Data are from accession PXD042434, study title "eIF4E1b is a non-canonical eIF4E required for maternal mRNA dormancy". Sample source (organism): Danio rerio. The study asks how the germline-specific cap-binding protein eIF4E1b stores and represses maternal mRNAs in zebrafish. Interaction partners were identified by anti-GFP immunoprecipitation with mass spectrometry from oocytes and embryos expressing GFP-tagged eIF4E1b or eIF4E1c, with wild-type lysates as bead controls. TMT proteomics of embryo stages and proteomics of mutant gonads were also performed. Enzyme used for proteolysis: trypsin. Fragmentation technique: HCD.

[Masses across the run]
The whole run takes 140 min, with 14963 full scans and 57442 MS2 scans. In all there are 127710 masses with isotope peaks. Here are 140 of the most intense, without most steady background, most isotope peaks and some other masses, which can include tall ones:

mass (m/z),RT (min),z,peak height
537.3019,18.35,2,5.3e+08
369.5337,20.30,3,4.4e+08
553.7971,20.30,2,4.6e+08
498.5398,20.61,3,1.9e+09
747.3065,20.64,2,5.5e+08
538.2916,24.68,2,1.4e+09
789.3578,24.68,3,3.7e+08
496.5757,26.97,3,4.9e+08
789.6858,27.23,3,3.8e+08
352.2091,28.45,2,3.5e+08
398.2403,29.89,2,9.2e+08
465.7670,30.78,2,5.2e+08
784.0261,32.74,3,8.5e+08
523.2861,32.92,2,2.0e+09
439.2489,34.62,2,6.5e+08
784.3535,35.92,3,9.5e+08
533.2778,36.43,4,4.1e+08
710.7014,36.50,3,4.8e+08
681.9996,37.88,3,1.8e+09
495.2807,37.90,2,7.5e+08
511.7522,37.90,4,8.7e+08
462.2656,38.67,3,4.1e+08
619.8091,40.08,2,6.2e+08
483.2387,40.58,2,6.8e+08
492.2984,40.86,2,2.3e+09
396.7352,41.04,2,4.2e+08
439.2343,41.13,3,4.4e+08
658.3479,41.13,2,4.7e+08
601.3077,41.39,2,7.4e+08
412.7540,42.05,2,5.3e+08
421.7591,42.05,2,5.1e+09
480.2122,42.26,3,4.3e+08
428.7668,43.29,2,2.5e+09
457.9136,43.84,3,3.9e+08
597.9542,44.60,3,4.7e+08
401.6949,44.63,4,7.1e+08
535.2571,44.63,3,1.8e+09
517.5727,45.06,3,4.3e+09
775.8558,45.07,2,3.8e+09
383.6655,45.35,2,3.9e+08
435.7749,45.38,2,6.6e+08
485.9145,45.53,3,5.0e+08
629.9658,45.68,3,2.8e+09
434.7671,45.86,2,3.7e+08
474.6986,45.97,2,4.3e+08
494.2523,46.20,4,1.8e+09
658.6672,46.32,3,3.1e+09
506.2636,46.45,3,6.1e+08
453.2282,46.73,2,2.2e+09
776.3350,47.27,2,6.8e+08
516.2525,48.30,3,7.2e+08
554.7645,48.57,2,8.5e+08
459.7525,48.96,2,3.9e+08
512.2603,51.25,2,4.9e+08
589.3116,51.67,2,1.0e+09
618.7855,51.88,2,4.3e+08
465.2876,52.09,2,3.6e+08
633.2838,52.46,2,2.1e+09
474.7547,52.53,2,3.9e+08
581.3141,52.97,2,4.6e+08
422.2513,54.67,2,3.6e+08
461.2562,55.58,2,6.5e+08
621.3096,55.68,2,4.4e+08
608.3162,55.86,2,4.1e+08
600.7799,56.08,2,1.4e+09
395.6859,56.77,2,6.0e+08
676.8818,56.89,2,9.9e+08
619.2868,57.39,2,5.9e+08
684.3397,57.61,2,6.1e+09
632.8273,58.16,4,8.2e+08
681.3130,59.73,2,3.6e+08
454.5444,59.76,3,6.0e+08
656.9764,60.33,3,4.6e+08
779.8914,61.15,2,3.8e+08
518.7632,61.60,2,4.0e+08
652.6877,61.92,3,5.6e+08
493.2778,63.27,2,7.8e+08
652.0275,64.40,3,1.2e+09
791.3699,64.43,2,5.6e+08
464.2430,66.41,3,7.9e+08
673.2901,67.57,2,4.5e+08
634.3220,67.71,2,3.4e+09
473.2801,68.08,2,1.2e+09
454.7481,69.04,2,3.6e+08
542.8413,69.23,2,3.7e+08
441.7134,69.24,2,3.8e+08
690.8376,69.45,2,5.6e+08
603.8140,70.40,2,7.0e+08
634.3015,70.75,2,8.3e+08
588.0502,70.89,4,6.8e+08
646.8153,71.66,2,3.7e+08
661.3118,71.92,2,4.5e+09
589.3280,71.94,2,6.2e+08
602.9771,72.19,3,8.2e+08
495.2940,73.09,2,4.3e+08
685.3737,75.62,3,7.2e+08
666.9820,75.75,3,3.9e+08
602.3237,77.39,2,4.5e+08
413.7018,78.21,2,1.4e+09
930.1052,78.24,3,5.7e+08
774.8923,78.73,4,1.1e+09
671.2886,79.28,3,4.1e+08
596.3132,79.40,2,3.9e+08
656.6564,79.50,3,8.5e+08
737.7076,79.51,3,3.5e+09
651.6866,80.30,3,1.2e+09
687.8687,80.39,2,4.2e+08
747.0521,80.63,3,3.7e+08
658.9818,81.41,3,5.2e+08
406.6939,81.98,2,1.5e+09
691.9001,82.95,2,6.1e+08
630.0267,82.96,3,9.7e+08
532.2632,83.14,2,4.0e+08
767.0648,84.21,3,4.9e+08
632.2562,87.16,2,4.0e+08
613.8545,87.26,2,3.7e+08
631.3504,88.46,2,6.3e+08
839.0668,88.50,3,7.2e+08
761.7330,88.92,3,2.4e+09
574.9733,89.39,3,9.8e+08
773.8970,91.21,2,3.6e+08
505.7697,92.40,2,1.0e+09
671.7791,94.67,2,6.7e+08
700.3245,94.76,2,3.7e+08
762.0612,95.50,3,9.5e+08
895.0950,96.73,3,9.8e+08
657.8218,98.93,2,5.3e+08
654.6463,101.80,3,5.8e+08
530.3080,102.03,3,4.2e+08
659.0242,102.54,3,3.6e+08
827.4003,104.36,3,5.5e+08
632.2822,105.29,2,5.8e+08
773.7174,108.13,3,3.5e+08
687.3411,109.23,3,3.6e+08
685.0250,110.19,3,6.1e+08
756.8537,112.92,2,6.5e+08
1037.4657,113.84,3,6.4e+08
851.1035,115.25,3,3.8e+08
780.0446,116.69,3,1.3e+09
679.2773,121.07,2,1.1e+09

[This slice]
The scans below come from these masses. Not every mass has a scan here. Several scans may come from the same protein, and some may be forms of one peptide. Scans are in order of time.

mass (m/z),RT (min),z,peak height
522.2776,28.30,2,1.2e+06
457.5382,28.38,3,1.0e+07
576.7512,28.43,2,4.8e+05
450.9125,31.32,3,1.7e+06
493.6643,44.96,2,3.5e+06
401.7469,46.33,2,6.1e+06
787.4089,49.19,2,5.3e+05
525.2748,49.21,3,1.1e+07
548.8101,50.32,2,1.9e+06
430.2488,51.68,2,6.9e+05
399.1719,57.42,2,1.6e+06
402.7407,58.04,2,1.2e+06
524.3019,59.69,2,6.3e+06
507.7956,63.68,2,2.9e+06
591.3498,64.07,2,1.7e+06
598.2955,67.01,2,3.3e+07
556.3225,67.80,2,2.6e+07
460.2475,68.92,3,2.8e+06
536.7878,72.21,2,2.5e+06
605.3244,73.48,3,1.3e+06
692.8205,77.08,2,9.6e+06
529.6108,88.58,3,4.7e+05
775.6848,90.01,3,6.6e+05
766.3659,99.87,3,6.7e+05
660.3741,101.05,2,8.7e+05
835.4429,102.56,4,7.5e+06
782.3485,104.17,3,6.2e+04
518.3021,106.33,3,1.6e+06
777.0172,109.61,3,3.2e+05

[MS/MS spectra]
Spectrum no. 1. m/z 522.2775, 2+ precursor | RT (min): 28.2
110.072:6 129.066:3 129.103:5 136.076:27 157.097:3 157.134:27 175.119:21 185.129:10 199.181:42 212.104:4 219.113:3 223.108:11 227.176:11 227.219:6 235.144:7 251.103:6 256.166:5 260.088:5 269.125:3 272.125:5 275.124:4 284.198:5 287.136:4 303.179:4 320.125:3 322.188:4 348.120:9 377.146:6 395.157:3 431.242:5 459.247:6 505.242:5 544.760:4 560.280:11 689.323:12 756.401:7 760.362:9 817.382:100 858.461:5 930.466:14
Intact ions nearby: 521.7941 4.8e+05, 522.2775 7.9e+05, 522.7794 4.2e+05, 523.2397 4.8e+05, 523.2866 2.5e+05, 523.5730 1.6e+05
Candidates, best first:
1) LLGAEEQQR: very high
Protein: Integrin alpha 3 protein (itga3b, D7PS99)
Fragment annotation: {"internal-GA": 129.066, "y1": 175.119, "a2": 199.181, "b2": 227.176, "b3": 284.198, "y2": 303.179, "y3": 431.242, "y4": 560.280, "y5": 689.323, "y6": 760.362, "y7": 817.382, "y8": 930.466}

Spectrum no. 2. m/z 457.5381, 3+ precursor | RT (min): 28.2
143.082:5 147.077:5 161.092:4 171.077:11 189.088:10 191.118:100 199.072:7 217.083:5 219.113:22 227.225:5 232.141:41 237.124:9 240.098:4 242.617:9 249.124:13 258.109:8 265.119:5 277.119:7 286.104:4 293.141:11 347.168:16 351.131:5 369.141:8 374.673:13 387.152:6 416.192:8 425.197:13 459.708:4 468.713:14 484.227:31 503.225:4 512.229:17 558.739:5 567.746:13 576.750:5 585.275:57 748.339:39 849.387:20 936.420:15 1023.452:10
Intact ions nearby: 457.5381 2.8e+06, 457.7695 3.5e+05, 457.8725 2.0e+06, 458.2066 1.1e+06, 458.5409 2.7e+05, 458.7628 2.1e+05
Candidates, best first:
1) AFESSTYTHDGR: very high
Protein: Nothepsin isoform X1 (nots, A0AC58J550)
Fragment annotation: {"internal-ST-CO": 161.092, "internal-ST-H2O": 171.077, "internal-ST": 189.088, "a2": 191.118, "internal-ES-H2O": 199.072, "internal-ES": 217.083, "b2": 219.113, "y2": 232.141, "internal-TY-CO": 237.124, "y4++": 242.617, "internal-FE-CO": 249.124, "internal-TY": 265.119, "internal-FE": 277.119, "y5++": 293.141, "y3": 347.168, "y6++": 374.673, "y7-H2O++": 416.192, "y7++": 425.197, "y8-H2O++": 459.708, "y8++": 468.713, "y4": 484.227, "y9-H2O++": 503.225, "y9++": 512.229, "y10-H2O++": 567.746, "y10++": 576.750, "y5": 585.275, "y6": 748.339, "y7": 849.387, "y8": 936.420, "y9": 1023.452}

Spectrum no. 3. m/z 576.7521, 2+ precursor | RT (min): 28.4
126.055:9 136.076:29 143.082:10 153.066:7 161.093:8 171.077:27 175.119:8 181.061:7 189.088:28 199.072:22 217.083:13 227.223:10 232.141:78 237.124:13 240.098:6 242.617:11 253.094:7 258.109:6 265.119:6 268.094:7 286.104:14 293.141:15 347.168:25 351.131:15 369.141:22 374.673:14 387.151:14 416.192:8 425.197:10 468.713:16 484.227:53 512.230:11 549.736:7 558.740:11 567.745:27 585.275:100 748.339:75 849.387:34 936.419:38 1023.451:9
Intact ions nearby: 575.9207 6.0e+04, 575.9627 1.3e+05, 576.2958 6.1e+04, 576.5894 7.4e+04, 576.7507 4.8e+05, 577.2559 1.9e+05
Compared with scan 2, this peptide measures about 218.10 Da lighter. Shared peaks include that scan's y6, y6++, y7, y7++, y8, y8++, y9 and y9++.
Candidates, best first:
1) ESSTYTHDGR: very high
Protein: Nothepsin isoform X1 (nots, A0AC58J550)
Fragment annotation: {"immonium Y": 136.076, "y1": 175.119, "a2": 189.088, "b2-H2O": 199.072, "b2": 217.083, "y2": 232.141, "internal-TY-CO": 237.124, "internal-HD": 253.094, "internal-TY": 265.119, "b3-H2O": 286.104, "y5++": 293.141, "y3": 347.168, "y6++": 374.673, "b4-H2O": 387.151, "y7-H2O++": 416.192, "y7++": 425.197, "y8++": 468.713, "y4": 484.227, "y9++": 512.230, "prec-H2O++": 567.745, "y5": 585.275, "y6": 748.339, "y7": 849.387, "y8": 936.419, "y9": 1023.451}

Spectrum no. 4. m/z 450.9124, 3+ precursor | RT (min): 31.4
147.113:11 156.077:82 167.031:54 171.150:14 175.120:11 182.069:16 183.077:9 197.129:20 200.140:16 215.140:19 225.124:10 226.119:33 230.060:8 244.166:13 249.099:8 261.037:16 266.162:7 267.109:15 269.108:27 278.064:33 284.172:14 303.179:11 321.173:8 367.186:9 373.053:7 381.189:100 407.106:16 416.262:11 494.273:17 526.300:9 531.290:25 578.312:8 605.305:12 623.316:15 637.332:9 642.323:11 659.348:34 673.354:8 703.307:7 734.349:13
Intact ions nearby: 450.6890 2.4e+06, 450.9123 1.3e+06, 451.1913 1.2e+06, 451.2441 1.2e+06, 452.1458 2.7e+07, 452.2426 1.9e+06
Candidates, best first:
1) MHIITTQIEHK: high
Protein: Cysteine desulfurase (nfs1, Q1LYQ9)
Fragment annotation: {"y1": 147.113, "y2-H2O": 266.162, "b2": 269.108, "y2": 284.172, "y4": 526.300, "b5-H2O": 578.312, "y5-NH3": 637.332}

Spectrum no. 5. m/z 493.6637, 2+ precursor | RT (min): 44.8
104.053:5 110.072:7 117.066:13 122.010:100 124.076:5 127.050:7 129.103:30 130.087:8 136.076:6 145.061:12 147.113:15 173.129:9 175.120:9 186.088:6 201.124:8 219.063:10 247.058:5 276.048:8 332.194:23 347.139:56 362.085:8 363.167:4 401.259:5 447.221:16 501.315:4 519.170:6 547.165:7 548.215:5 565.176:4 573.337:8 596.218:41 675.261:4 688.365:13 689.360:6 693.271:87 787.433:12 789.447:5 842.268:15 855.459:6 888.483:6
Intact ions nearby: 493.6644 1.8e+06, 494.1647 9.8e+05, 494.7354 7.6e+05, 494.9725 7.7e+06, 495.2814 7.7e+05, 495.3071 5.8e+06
Candidates, best first:
1) GSC[+45.9877]PC[+45.9877]DGGAK: high
Protein: Hsc70-interacting protein (st13, Q6NX98)
Fragment annotation: {"a2": 117.066, "b2-H2O": 127.050, "y1-H2O": 129.103, "y1-NH3": 130.087, "b2": 145.061, "y1": 147.113, "internal-GGA": 186.088, "y2-NH3": 201.124, "internal-C[+45.9877]P-CO": 219.063, "internal-C[+45.9877]P": 247.058, "b3-H2O": 276.048, "y4": 332.194, "y7++": 347.139, "internal-PC[+45.9877]D": 362.085, "y5": 447.221, "internal-PC[+45.9877]DGGA": 547.165, "y6": 596.218, "y7-H2O": 675.261, "y7": 693.271, "y8": 842.268}

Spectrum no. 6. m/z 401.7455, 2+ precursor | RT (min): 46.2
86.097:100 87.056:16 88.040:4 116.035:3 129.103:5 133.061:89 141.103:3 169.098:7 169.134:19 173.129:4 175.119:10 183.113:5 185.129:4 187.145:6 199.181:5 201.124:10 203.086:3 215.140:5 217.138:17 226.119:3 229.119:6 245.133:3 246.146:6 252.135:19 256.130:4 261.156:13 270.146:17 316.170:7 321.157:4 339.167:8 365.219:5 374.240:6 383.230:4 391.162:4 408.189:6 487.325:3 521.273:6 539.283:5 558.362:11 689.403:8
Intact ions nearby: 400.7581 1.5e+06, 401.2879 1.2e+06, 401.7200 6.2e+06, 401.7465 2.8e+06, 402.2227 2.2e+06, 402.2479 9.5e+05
Candidates, best first:
1) IMALINK: very high
Protein: Hsc70-interacting protein (st13, Q6NX98)
Fragment annotation: {"immonium L/I": 86.097, "immonium N": 87.056, "y1-H2O": 129.103, "a2": 217.138, "b2": 245.133, "y2": 261.156, "b3": 316.170, "y3": 374.240, "y4": 487.325, "y5": 558.362, "y6": 689.403}

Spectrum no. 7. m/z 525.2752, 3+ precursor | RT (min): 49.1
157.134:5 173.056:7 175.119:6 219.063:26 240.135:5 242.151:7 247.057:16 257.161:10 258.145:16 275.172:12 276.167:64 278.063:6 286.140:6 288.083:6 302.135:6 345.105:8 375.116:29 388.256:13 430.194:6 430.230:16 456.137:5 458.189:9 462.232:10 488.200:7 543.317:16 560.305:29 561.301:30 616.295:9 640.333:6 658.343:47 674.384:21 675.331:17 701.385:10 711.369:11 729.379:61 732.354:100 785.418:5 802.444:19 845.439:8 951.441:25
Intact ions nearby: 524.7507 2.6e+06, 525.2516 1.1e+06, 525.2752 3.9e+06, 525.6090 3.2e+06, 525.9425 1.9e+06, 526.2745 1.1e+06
Candidates, best first:
1) KTEAIDALGDGDLQK: very high
Protein: Hsc70-interacting protein (st13, Q6NX98)
Fragment annotation: {"internal-GD": 173.056, "internal-LQ": 242.151, "y2-H2O": 257.161, "y2-NH3": 258.145, "y2": 275.172, "internal-LGD": 286.140, "internal-DGD": 288.083, "internal-TEA": 302.135, "internal-GDGD": 345.105, "y3": 388.256, "b4": 430.230, "b5": 543.317, "y5": 560.305, "b6-H2O": 640.333, "b6": 658.343, "y6": 675.331, "a7": 701.385, "b7-H2O": 711.369, "b7": 729.379, "y7": 732.354, "y8": 845.439}

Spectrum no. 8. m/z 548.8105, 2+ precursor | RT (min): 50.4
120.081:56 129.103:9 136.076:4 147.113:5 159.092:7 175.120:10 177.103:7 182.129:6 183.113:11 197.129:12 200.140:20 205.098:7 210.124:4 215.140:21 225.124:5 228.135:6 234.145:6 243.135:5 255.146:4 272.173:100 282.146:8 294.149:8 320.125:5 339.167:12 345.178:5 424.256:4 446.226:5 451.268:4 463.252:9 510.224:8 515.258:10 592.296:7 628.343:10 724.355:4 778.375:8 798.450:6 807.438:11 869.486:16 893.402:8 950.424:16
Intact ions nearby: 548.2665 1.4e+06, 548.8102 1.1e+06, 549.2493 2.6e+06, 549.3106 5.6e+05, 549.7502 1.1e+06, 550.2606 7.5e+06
Candidates, best first:
1) QVAGLIGADPR: very high
Protein: Cysteine desulfurase (nfs1, Q1LYQ9)
Fragment annotation: {"y1": 175.120, "a2": 200.140, "b2-H2O": 210.124, "b2": 228.135, "y2-NH3": 255.146, "y2": 272.173, "b3-NH3": 282.146, "b4-NH3": 339.167, "b5-H2O": 451.268, "y5": 515.258, "y6": 628.343, "y8": 798.450, "b9-H2O": 807.438, "y9": 869.486}
Likely co-fragmented peptide: FGDWETQSK [z=2] - y1 147.113, b2 205.098, y2 234.145, b3 320.125, y4 463.252, y5 592.296, y6 778.375, y7 893.402, y8 950.424

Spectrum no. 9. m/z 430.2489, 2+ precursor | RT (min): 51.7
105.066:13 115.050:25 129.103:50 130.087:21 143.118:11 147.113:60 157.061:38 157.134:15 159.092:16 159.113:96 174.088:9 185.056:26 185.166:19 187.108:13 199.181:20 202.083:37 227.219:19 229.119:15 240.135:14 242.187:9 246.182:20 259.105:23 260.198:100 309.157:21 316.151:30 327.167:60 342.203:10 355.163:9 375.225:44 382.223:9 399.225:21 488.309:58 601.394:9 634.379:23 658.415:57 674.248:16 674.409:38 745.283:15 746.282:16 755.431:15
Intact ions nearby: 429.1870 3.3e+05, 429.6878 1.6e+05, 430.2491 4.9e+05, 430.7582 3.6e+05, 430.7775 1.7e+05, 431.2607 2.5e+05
Candidates, best first:
1) SNGLIDLK: very high
Protein: Cysteine desulfurase (nfs1, Q1LYQ9)
Fragment annotation: {"y1-H2O": 129.103, "y1-NH3": 130.087, "y1": 147.113, "a2": 174.088, "b2-NH3": 185.056, "b2": 202.083, "internal-ID": 229.119, "y2-H2O": 242.187, "b3": 259.105, "y2": 260.198, "internal-LID": 342.203, "b4-NH3": 355.163, "y3": 375.225, "internal-GLID": 399.225, "y4": 488.309, "y5": 601.394, "y6": 658.415, "y7-NH3": 755.431}

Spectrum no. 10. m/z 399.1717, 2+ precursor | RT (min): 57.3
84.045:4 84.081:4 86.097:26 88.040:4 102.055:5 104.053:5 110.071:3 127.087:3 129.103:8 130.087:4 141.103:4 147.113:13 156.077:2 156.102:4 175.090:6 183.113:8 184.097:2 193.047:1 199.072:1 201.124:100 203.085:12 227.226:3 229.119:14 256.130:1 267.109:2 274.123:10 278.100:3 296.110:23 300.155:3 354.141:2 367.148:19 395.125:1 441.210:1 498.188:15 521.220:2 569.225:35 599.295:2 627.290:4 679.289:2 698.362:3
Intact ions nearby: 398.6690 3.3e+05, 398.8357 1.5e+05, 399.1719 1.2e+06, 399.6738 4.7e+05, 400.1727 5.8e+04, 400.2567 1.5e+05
Candidates, best first:
1) DLAMAC[+45.9877]K: high
Protein: Hsc70-interacting protein (st13, Q6NX98)
Fragment annotation: {"immonium K-NH3": 84.081, "immonium L/I": 86.097, "a1": 88.040, "immonium M": 104.053, "y1-H2O": 129.103, "y1-NH3": 130.087, "y1": 147.113, "internal-AM-CO": 175.090, "a2": 201.124, "internal-AM": 203.085, "b2": 229.119, "internal-AMA": 274.123, "y2-H2O": 278.100, "y2": 296.110, "b3": 300.155, "y3": 367.148, "y4": 498.188, "y5": 569.225}

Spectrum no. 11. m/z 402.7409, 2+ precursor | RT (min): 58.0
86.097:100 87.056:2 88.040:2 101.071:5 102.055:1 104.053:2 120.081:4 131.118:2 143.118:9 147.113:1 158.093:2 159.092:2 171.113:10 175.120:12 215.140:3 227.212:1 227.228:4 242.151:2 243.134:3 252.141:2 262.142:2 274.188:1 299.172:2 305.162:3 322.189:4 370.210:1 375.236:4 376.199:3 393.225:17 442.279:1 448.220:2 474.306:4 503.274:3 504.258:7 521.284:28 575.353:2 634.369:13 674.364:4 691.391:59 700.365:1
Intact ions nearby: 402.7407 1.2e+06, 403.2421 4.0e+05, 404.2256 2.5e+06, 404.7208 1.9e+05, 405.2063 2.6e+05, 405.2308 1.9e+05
Candidates, best first:
1) LGLQAFR: very high
Protein: Zona pellucida glycoprotein 3f, tandem duplicate 1 precursor (zp3f.1, A0AB40ED81)
Fragment annotation: {"immonium L/I": 86.097, "immonium Q": 101.071, "immonium F": 120.081, "a2": 143.118, "y1-NH3": 158.093, "b2": 171.113, "y1": 175.120, "internal-LQ": 242.151, "internal-GLQ": 299.172, "y2-NH3": 305.162, "y2": 322.189, "internal-GLQA": 370.210, "y3-NH3": 376.199, "y3": 393.225, "y4-H2O": 503.274, "y4-NH3": 504.258, "y4": 521.284, "y5": 634.369, "y6-NH3": 674.364, "y6": 691.391}

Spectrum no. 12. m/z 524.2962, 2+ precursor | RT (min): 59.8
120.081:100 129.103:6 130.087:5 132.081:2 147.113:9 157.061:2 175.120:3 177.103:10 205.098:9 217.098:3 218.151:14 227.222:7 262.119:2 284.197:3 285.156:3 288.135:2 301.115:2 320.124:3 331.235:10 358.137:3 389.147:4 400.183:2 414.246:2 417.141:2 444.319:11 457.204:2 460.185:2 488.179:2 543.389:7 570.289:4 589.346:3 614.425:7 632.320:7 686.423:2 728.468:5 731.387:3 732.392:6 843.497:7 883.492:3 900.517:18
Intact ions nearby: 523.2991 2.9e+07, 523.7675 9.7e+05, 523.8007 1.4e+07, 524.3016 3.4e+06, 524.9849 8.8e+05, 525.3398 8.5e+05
Candidates, best first:
1) FGDNAVLLAK: very high
Protein: Uncharacterized protein isoform X1 (LOC101886796, A0AB32TIE2)
Fragment annotation: {"immonium F": 120.081, "y1-H2O": 129.103, "y1-NH3": 130.087, "y1": 147.113, "a2": 177.103, "b2": 205.098, "y2": 218.151, "internal-AVL": 284.197, "internal-NAV": 285.156, "internal-DNA": 301.115, "b3": 320.124, "y3": 331.235, "internal-GDNA": 358.137, "internal-DNAV": 400.183, "b4-NH3": 417.141, "y4": 444.319, "b5-NH3": 488.179, "y5": 543.389, "y6": 614.425, "y7": 728.468, "y8": 843.497, "y9-NH3": 883.492, "y9": 900.517}

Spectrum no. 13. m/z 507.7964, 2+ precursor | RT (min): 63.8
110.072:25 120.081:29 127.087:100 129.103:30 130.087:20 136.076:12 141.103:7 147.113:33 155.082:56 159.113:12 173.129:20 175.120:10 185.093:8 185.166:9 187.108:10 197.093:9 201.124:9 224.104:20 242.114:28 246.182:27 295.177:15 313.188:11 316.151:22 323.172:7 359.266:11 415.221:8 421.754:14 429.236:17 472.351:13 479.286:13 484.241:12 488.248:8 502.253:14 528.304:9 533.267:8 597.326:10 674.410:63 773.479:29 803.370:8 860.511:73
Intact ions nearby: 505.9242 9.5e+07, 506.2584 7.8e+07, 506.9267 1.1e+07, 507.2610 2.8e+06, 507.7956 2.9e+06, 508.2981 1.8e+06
Candidates, best first:
1) GPSVSDLIVK: very high
Protein: Histone H1 (histh1l1, Q568D0)
Fragment annotation: {"a2": 127.087, "y1-H2O": 129.103, "y1-NH3": 130.087, "y1": 147.113, "b2": 155.082, "internal-SV-CO": 159.113, "internal-PS": 185.093, "internal-SV": 187.108, "b3-H2O": 224.104, "b3": 242.114, "y2": 246.182, "internal-SDL": 316.151, "b4-H2O": 323.172, "y3": 359.266, "internal-VSDL": 415.221, "y8-H2O++": 421.754, "internal-SDLI": 429.236, "y4": 472.351, "y9++": 479.286, "y6": 674.410, "y7": 773.479, "y8": 860.511}

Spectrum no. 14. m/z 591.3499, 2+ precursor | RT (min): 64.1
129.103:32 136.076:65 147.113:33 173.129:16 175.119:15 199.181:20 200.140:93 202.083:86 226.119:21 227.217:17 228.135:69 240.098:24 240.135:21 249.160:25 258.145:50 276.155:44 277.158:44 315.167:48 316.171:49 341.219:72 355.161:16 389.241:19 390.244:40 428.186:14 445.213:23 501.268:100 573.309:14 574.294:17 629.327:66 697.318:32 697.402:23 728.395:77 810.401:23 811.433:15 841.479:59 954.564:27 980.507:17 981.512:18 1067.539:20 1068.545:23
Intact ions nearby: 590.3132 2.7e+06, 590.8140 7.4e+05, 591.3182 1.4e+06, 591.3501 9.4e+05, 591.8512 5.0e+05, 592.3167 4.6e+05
Candidates, best first:
1) NLLLVGAPQEK: very high
Protein: Integrin alpha 3 protein (itga3b, D7PS99)
Fragment annotation: {"y1-H2O": 129.103, "y1": 147.113, "a2": 200.140, "internal-PQ": 226.119, "b2": 228.135, "y2-H2O": 258.145, "y2": 276.155, "y6++": 315.167, "b3": 341.219, "internal-PQE": 355.161, "y4": 501.268, "y6": 629.327, "y7": 728.395, "y8": 841.479, "y9": 954.564}

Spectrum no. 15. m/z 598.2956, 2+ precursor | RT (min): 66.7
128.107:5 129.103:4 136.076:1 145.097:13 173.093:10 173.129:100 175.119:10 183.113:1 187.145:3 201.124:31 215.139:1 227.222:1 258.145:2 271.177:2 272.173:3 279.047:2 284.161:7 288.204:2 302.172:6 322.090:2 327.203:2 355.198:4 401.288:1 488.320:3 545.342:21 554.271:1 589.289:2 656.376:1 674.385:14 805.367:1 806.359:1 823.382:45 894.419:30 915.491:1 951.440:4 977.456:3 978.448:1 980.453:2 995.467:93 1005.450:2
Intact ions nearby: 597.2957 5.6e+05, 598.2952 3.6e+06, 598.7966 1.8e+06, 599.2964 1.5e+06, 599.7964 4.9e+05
Candidates, best first: unknown

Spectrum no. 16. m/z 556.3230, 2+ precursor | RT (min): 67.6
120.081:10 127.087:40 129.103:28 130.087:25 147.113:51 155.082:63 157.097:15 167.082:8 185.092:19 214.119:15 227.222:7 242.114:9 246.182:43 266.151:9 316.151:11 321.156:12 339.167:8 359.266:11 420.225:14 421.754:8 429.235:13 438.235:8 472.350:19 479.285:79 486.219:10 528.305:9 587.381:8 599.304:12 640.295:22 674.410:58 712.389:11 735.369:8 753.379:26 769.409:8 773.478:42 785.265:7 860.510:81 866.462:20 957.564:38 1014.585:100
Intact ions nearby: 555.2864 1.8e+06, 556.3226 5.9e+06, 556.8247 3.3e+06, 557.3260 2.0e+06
Compared with scan 13, this peptide measures about 97.05 Da heavier. The peaks in common include scan 13's y1, y2, y3, y4, y6, y7, y8 and y9++. Shifted by that mass: that scan's b3 to 339.167 (b4 here).
Candidates, best first:
1) PGPSVSDLIVK: very high
Protein: Histone H1 (histh1l1, Q568D0)
Fragment annotation: {"a2": 127.087, "y1-H2O": 129.103, "y1-NH3": 130.087, "y1": 147.113, "b2": 155.082, "internal-PS-CO": 157.097, "internal-PS-H2O": 167.082, "internal-PS": 185.092, "internal-GPS": 242.114, "y2": 246.182, "internal-SDL": 316.151, "b4-H2O": 321.156, "b4": 339.167, "y3": 359.266, "b5-H2O": 420.225, "y8-H2O++": 421.754, "internal-SDLI": 429.235, "b5": 438.235, "y4": 472.350, "y9++": 479.285, "internal-PSVSD": 486.219, "y5": 587.381, "internal-PSVSDL": 599.304, "b7": 640.295, "y6": 674.410, "b8-H2O": 735.369, "b8": 753.379, "y7": 773.478, "y8": 860.510, "b9": 866.462, "y9": 957.564, "y10": 1014.585}

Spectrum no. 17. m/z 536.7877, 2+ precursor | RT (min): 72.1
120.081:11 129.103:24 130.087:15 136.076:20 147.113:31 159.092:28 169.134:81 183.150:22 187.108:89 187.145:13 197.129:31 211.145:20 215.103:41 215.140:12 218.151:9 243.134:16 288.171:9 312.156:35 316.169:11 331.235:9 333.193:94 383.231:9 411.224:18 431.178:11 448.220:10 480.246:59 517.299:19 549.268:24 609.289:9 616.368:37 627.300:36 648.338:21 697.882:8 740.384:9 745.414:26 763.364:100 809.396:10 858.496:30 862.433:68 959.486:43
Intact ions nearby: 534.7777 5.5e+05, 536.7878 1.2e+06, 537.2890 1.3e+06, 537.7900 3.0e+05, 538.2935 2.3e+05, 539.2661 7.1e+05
Candidates, best first:
1) IPVDVTDWK: very high
Protein: Cysteine desulfurase (nfs1, Q1LYQ9)
Fragment annotation: {"y1-H2O": 129.103, "y1-NH3": 130.087, "y1": 147.113, "immonium W": 159.092, "internal-PV-CO": 169.134, "a2": 183.150, "internal-VD-CO": 187.108, "internal-PV": 197.129, "b2": 211.145, "internal-VD": 215.103, "internal-PVD": 312.156, "y2-NH3": 316.169, "y2": 333.193, "internal-PVDV": 411.224, "internal-DVTD": 431.178, "y3": 448.220, "y8++": 480.246, "y4": 549.268, "internal-PVDVTD": 627.300, "y5": 648.338, "b7": 740.384, "y6": 763.364, "y7": 862.433, "y8": 959.486}

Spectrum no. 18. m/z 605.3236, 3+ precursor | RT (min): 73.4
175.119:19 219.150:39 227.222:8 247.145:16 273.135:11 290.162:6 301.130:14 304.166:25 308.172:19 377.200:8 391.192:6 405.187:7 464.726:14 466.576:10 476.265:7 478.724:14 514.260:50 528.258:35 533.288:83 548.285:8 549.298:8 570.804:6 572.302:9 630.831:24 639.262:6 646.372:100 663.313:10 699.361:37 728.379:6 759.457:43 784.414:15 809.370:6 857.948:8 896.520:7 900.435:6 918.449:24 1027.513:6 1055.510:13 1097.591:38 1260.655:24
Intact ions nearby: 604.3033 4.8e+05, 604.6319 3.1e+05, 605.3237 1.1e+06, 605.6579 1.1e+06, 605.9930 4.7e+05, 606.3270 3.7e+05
Candidates, best first:
1) VFGIHYGSGHLLGVMAR: very high
Protein: Nothepsin isoform X1 (nots, A0AC58J550)
Fragment annotation: {"y1": 175.119, "a2": 219.150, "b2": 247.145, "internal-HY-CO": 273.135, "internal-HY": 301.130, "b3": 304.166, "internal-GIH": 308.172, "y3": 377.200, "y4": 476.265, "b10++": 528.258, "y5": 533.288, "y11++": 549.298, "y16+++": 572.302, "y12++": 630.831, "y6": 646.372, "y13++": 699.361, "y7": 759.457, "y15++": 784.414, "y16++": 857.948, "y8": 896.520, "b9-H2O": 900.435, "b9": 918.449, "a10": 1027.513, "b10": 1055.510, "y11": 1097.591, "y12": 1260.655}

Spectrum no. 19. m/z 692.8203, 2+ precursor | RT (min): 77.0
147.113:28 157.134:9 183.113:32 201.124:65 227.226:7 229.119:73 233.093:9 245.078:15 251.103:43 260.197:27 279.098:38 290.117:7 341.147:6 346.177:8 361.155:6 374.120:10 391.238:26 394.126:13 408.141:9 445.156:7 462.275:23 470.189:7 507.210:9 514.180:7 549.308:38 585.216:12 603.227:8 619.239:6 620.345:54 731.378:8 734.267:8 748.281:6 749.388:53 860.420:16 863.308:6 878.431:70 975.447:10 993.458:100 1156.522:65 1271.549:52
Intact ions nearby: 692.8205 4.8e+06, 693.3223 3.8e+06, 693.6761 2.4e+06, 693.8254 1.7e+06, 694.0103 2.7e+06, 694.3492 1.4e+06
Candidates, best first:
1) LDYDEEASAMLK: very high
Protein: Hsc70-interacting protein (st13, Q6NX98)
Fragment annotation: {"y1": 147.113, "a2": 201.124, "b2": 229.119, "internal-DE": 245.078, "internal-DY-CO": 251.103, "y2": 260.197, "internal-DY": 279.098, "internal-SAM": 290.117, "internal-ASAM": 361.155, "internal-DEE": 374.120, "y3": 391.238, "internal-DYD": 394.126, "internal-YDE": 408.141, "internal-DEEA": 445.156, "y4": 462.275, "b4": 507.210, "y5": 549.308, "y6": 620.345, "y7-H2O": 731.378, "y7": 749.388, "y8-H2O": 860.420, "y8": 878.431, "y9-H2O": 975.447, "y9": 993.458, "y10": 1156.522, "y11": 1271.549}

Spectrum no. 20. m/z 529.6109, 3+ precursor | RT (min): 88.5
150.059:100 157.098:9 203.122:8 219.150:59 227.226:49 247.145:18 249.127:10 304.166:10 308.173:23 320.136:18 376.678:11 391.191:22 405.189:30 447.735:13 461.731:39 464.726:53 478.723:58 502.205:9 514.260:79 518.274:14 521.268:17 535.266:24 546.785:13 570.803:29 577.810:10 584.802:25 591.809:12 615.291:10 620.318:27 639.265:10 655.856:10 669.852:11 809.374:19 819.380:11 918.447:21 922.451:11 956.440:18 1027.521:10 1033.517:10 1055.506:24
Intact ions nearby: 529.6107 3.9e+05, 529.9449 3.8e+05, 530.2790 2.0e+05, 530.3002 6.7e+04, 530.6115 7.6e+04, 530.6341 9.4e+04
Against scan 18, the neutral mass is about 227.14 Da lighter. Recurring here: that scan's b2, b3, b9 and b10. Shifted by that mass: that scan's y3 to 150.059 (y1 here), y4 to 249.127 (y2 here), y12 to 1033.517 (y10 here).
Candidates, best first:
1) VFGIHYGSGHLLGVM: very high
Protein: Nothepsin isoform X1 (nots, A0AC58J550)
Fragment annotation: {"y1": 150.059, "a2": 219.150, "b2": 247.145, "y2": 249.127, "b3": 304.166, "internal-GIH": 308.173, "b11++": 584.802, "b13++": 669.852, "b9": 918.447, "y10": 1033.517, "b10": 1055.506}

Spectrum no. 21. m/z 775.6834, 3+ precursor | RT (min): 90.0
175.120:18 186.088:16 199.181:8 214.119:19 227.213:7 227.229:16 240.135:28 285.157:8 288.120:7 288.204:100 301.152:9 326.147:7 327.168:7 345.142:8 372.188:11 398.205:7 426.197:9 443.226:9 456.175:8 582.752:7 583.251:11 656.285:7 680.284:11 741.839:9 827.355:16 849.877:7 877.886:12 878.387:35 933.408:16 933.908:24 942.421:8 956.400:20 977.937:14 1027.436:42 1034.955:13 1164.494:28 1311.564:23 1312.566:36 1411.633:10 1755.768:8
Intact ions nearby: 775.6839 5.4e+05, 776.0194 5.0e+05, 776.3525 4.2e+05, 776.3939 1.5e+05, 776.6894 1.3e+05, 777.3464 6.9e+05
Candidates, best first:
1) ASVNAQGSEAVFHAEFGAC[+45.9877]DIR: high
Protein: Zona pellucida glycoprotein 3f, tandem duplicate 1 precursor (zp3f.1, A0AB40ED81)
Fragment annotation: {"y1": 175.120, "internal-NA": 186.088, "internal-VN": 214.119, "b3-H2O": 240.135, "internal-VNA": 285.157, "internal-SEA": 288.120, "y2": 288.204, "internal-SVN": 301.152, "internal-GSEA": 345.142, "b4": 372.188, "b5-NH3": 426.197, "b5": 443.226, "y10++": 582.752, "y11++": 656.285, "y6": 680.284, "y7": 827.355, "y16++": 877.886, "y17-NH3++": 933.408, "y17-NH3++ iso1": 933.908, "y8": 956.400, "y9": 1027.436, "y10": 1164.494, "y11": 1311.564, "y11 iso1": 1312.566}

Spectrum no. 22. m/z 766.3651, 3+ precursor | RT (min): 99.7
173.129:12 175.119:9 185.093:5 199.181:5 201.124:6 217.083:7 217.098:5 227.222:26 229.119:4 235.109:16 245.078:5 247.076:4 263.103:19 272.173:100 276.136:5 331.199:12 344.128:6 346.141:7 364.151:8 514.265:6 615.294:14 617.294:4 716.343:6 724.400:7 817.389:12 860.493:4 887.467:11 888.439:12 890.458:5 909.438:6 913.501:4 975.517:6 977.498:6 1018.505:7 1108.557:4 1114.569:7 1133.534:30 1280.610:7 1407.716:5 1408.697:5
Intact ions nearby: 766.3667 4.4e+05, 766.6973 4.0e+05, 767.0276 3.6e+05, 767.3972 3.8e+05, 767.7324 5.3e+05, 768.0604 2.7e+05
Candidates, best first:
1) DELRPLYMDFQATTPMDPR with an M+1 precursor: very high
Protein: Cysteine desulfurase (nfs1, Q1LYQ9)
Fragment annotation: {"y1": 175.119, "a2": 217.083, "internal-DF-CO": 235.109, "b2": 245.078, "internal-MD": 247.076, "internal-DF": 263.103, "y2": 272.173, "internal-FQ": 276.136, "internal-PMD": 344.128, "b4": 514.265, "y5": 615.294, "y6": 716.343, "b6": 724.400, "y7": 817.389, "b7": 887.467, "b8": 1018.505, "b9": 1133.534, "b10": 1280.610}

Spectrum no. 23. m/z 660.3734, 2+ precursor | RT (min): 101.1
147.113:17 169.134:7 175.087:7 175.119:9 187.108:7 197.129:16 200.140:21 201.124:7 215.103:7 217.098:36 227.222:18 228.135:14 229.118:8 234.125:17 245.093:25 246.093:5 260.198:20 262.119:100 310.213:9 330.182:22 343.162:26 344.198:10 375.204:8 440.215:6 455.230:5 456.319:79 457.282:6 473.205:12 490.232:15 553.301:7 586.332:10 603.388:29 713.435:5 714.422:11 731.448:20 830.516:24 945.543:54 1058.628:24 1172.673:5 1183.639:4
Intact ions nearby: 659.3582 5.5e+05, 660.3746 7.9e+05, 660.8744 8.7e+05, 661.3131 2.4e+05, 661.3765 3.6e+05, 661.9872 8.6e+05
Candidates, best first:
1) FNIDVQFPVIK: very high
Protein: Integrin alpha 3 protein (itga3b, D7PS99)
Fragment annotation: {"y1": 147.113, "internal-PV-CO": 169.134, "internal-DV-CO": 187.108, "internal-PV": 197.129, "internal-NI-CO": 200.140, "internal-ID-CO": 201.124, "internal-DV": 215.103, "internal-NI": 228.135, "internal-ID": 229.118, "a2": 234.125, "b2-NH3": 245.093, "y2": 260.198, "b2": 262.119, "internal-PVI": 310.213, "internal-NID": 343.162, "internal-FPV": 344.198, "b3": 375.204, "y4": 456.319, "internal-FPVI": 457.282, "b4-NH3": 473.205, "b4": 490.232, "y5": 603.388, "y6-NH3": 714.422, "y6": 731.448, "y7": 830.516, "y8": 945.543, "y9": 1058.628, "y10": 1172.673}

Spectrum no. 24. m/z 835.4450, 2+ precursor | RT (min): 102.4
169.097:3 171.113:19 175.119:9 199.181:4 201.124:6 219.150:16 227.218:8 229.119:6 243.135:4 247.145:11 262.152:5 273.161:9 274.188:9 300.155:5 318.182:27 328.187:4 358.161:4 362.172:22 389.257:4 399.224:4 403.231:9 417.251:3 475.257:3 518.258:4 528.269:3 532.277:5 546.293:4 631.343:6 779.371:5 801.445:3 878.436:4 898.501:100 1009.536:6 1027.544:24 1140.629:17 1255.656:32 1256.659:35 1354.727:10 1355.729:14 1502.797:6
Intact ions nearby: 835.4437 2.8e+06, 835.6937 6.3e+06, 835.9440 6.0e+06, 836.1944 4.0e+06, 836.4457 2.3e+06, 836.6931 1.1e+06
Candidates, best first: unassigned

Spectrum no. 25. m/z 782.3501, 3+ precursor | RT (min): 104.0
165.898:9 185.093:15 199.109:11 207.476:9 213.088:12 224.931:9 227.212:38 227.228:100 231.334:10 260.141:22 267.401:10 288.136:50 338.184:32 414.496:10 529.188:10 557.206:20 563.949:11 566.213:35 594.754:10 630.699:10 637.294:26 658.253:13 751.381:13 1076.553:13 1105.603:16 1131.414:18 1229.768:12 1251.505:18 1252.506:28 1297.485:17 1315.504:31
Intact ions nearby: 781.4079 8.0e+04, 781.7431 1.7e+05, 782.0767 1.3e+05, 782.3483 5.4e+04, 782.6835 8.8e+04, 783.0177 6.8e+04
Candidates, best first:
1) TWLLGMGASIPSPTM[+15.9949]NDSSSC[+45.9877]K: low
Protein: Hsc70-interacting protein (st13, Q6NX98), if the peptide is right
Fragment annotation: {"a2": 260.141, "b2": 288.136, "y5": 557.206, "y10++": 566.213, "y12++": 658.253, "y10": 1131.414, "y12-CH4SO": 1251.505, "y12-CH4SO iso1": 1252.506, "y12-H2O": 1297.485, "y12": 1315.504}

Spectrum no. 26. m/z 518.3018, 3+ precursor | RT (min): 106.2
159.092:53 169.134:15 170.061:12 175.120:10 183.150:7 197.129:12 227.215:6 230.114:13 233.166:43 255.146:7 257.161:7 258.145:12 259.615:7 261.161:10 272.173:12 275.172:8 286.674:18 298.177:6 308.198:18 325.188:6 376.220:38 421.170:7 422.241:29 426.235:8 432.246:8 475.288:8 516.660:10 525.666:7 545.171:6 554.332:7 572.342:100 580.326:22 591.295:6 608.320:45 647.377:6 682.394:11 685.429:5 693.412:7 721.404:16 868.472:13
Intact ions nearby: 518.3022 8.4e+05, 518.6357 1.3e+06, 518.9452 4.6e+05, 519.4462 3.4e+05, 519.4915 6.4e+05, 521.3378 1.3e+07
Candidates, best first:
1) FLPPINWIPVTQK: very high
Protein: Nothepsin isoform X1 (nots, A0AC58J550)
Fragment annotation: {"immonium W": 159.092, "internal-PV-CO": 169.134, "internal-PV": 197.129, "internal-TQ": 230.114, "a2": 233.166, "y2-H2O": 257.161, "y2-NH3": 258.145, "b2": 261.161, "y2": 275.172, "y5++": 286.674, "internal-PVT": 298.177, "internal-LPP": 308.198, "internal-PIN": 325.188, "y3": 376.220, "internal-PPIN": 422.241, "internal-PVTQ": 426.235, "y4": 475.288, "y5-H2O": 554.332, "y5": 572.342, "internal-PPINW": 608.320, "b6": 682.394, "y6": 685.429, "internal-PPINWI": 721.404, "b7": 868.472}

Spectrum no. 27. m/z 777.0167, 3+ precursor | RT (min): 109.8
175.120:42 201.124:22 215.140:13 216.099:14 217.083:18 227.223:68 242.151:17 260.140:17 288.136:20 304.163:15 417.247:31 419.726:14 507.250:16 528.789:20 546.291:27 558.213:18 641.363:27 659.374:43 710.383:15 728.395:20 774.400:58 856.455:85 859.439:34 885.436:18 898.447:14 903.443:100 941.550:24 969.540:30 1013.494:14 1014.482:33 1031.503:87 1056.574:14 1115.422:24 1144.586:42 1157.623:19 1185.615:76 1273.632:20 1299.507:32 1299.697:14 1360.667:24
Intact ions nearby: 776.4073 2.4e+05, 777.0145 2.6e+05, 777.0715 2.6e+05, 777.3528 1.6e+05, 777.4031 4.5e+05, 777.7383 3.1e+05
Candidates, best first:
1) TWLLGMGASIPSPTMNDSSSC[+45.9877]K: low
Protein: Hsc70-interacting protein (st13, Q6NX98), if the peptide is right
Fragment annotation: {"a2": 260.140, "b2": 288.136, "y10++": 558.213, "y10": 1115.422, "y12": 1299.507}
Likely co-fragmented peptide: IRELESQLSELQEDLELER [z=3] - y1 175.120, y2 304.163, y3 417.247, y4 546.291, b5 641.363, y5 659.374, b6 728.395, y6 774.400, b7 856.455, y7 903.443, b8 969.540, y8 1031.503, b9 1056.574, y9 1144.586, b10 1185.615, y10 1273.632, y11 1360.667

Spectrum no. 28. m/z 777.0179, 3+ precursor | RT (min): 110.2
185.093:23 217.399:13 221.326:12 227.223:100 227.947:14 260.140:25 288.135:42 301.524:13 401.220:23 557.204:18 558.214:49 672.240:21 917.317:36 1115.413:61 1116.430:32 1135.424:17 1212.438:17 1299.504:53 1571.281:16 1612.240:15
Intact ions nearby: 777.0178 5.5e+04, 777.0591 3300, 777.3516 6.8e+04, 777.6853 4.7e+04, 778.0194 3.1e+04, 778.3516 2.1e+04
Candidates, best first:
1) TWLLGMGASIPSPTMNDSSSC[+45.9877]K: high
Protein: Hsc70-interacting protein (st13, Q6NX98)
Fragment annotation: {"internal-PS": 185.093, "a2": 260.140, "b2": 288.135, "b3": 401.220, "y5": 557.204, "y10++": 558.214, "y6": 672.240, "y8": 917.317, "y10": 1115.413, "y12": 1299.504}

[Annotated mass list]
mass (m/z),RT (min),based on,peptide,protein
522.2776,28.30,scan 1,LLGAEEQQR,itga3b
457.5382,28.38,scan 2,AFESSTYTHDGR,nots
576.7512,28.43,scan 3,ESSTYTHDGR,nots
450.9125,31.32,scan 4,MHIITTQIEHK,nfs1
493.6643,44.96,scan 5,GSC[+45.9877]PC[+45.9877]DGGAK,st13
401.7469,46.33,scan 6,IMALINK,st13
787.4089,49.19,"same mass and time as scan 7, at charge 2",KTEAIDALGDGDLQK,st13
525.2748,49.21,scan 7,KTEAIDALGDGDLQK,st13
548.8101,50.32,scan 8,QVAGLIGADPR,nfs1
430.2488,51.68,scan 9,SNGLIDLK,nfs1
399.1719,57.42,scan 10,DLAMAC[+45.9877]K,st13
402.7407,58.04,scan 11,LGLQAFR,zp3f.1
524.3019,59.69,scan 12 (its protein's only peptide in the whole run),FGDNAVLLAK,Uncharacterized protein isoform X1 (A0AB32TIE2) (rests on one peptide)
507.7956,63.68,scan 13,GPSVSDLIVK,histh1l1
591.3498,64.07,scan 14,NLLLVGAPQEK,itga3b
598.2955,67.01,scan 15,unlabelled,-
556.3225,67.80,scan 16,PGPSVSDLIVK,histh1l1
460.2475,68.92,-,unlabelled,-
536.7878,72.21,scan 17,IPVDVTDWK,nfs1
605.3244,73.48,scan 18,VFGIHYGSGHLLGVMAR,nots
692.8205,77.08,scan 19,LDYDEEASAMLK,st13
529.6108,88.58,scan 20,VFGIHYGSGHLLGVM,nots
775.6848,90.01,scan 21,ASVNAQGSEAVFHAEFGAC[+45.9877]DIR,zp3f.1
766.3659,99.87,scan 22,DELRPLYMDFQATTPMDPR with an M+1 precursor,nfs1
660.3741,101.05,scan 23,FNIDVQFPVIK,itga3b
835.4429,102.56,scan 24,unlabelled,-
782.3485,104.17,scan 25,TWLLGMGASIPSPTM[+15.9949]NDSSSC[+45.9877]K (uncertain),"st13, if the peptide is right"
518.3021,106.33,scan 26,FLPPINWIPVTQK,nots
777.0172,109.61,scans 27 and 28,TWLLGMGASIPSPTMNDSSSC[+45.9877]K,st13

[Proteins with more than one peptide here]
- Scans 1, 14 and 23: 3 peptides of Integrin alpha 3 protein (itga3b, D7PS99). These scans cover residues 22-32, 57-67 and 139-147 of its 1041 residues.
- Scans 2, 3, 18, 20 and 26: 5 peptides of Nothepsin isoform X1 (nots, A0AC58J550). These scans cover residues 130-158 and 248-260 of its 416 residues.
- Scans 4, 8, 9, 17 and 22: 5 peptides of Cysteine desulfurase (nfs1, Q1LYQ9). These scans cover residues 48-66, 103-113, 141-151, 174-181 and 234-242 of its 451 residues.
- Scans 5, 6, 7, 10, 19 and 28: 6 peptides of Hsc70-interacting protein (st13, Q6NX98). These scans cover residues 33-64, 121-135, 207-225 and 346-352 of its 362 residues. Scans 25 and 27 may belong here too.
- Scans 11 and 21: 2 peptides of Zona pellucida glycoprotein 3f, tandem duplicate 1 precursor (zp3f.1, A0AB40ED81). These scans cover residues 58-79 and 224-230 of its 311 residues.
- Scans 13 and 16: 2 peptides of Histone H1 (histh1l1, Q568D0). These scans cover residues 26-36 of its 201 residues.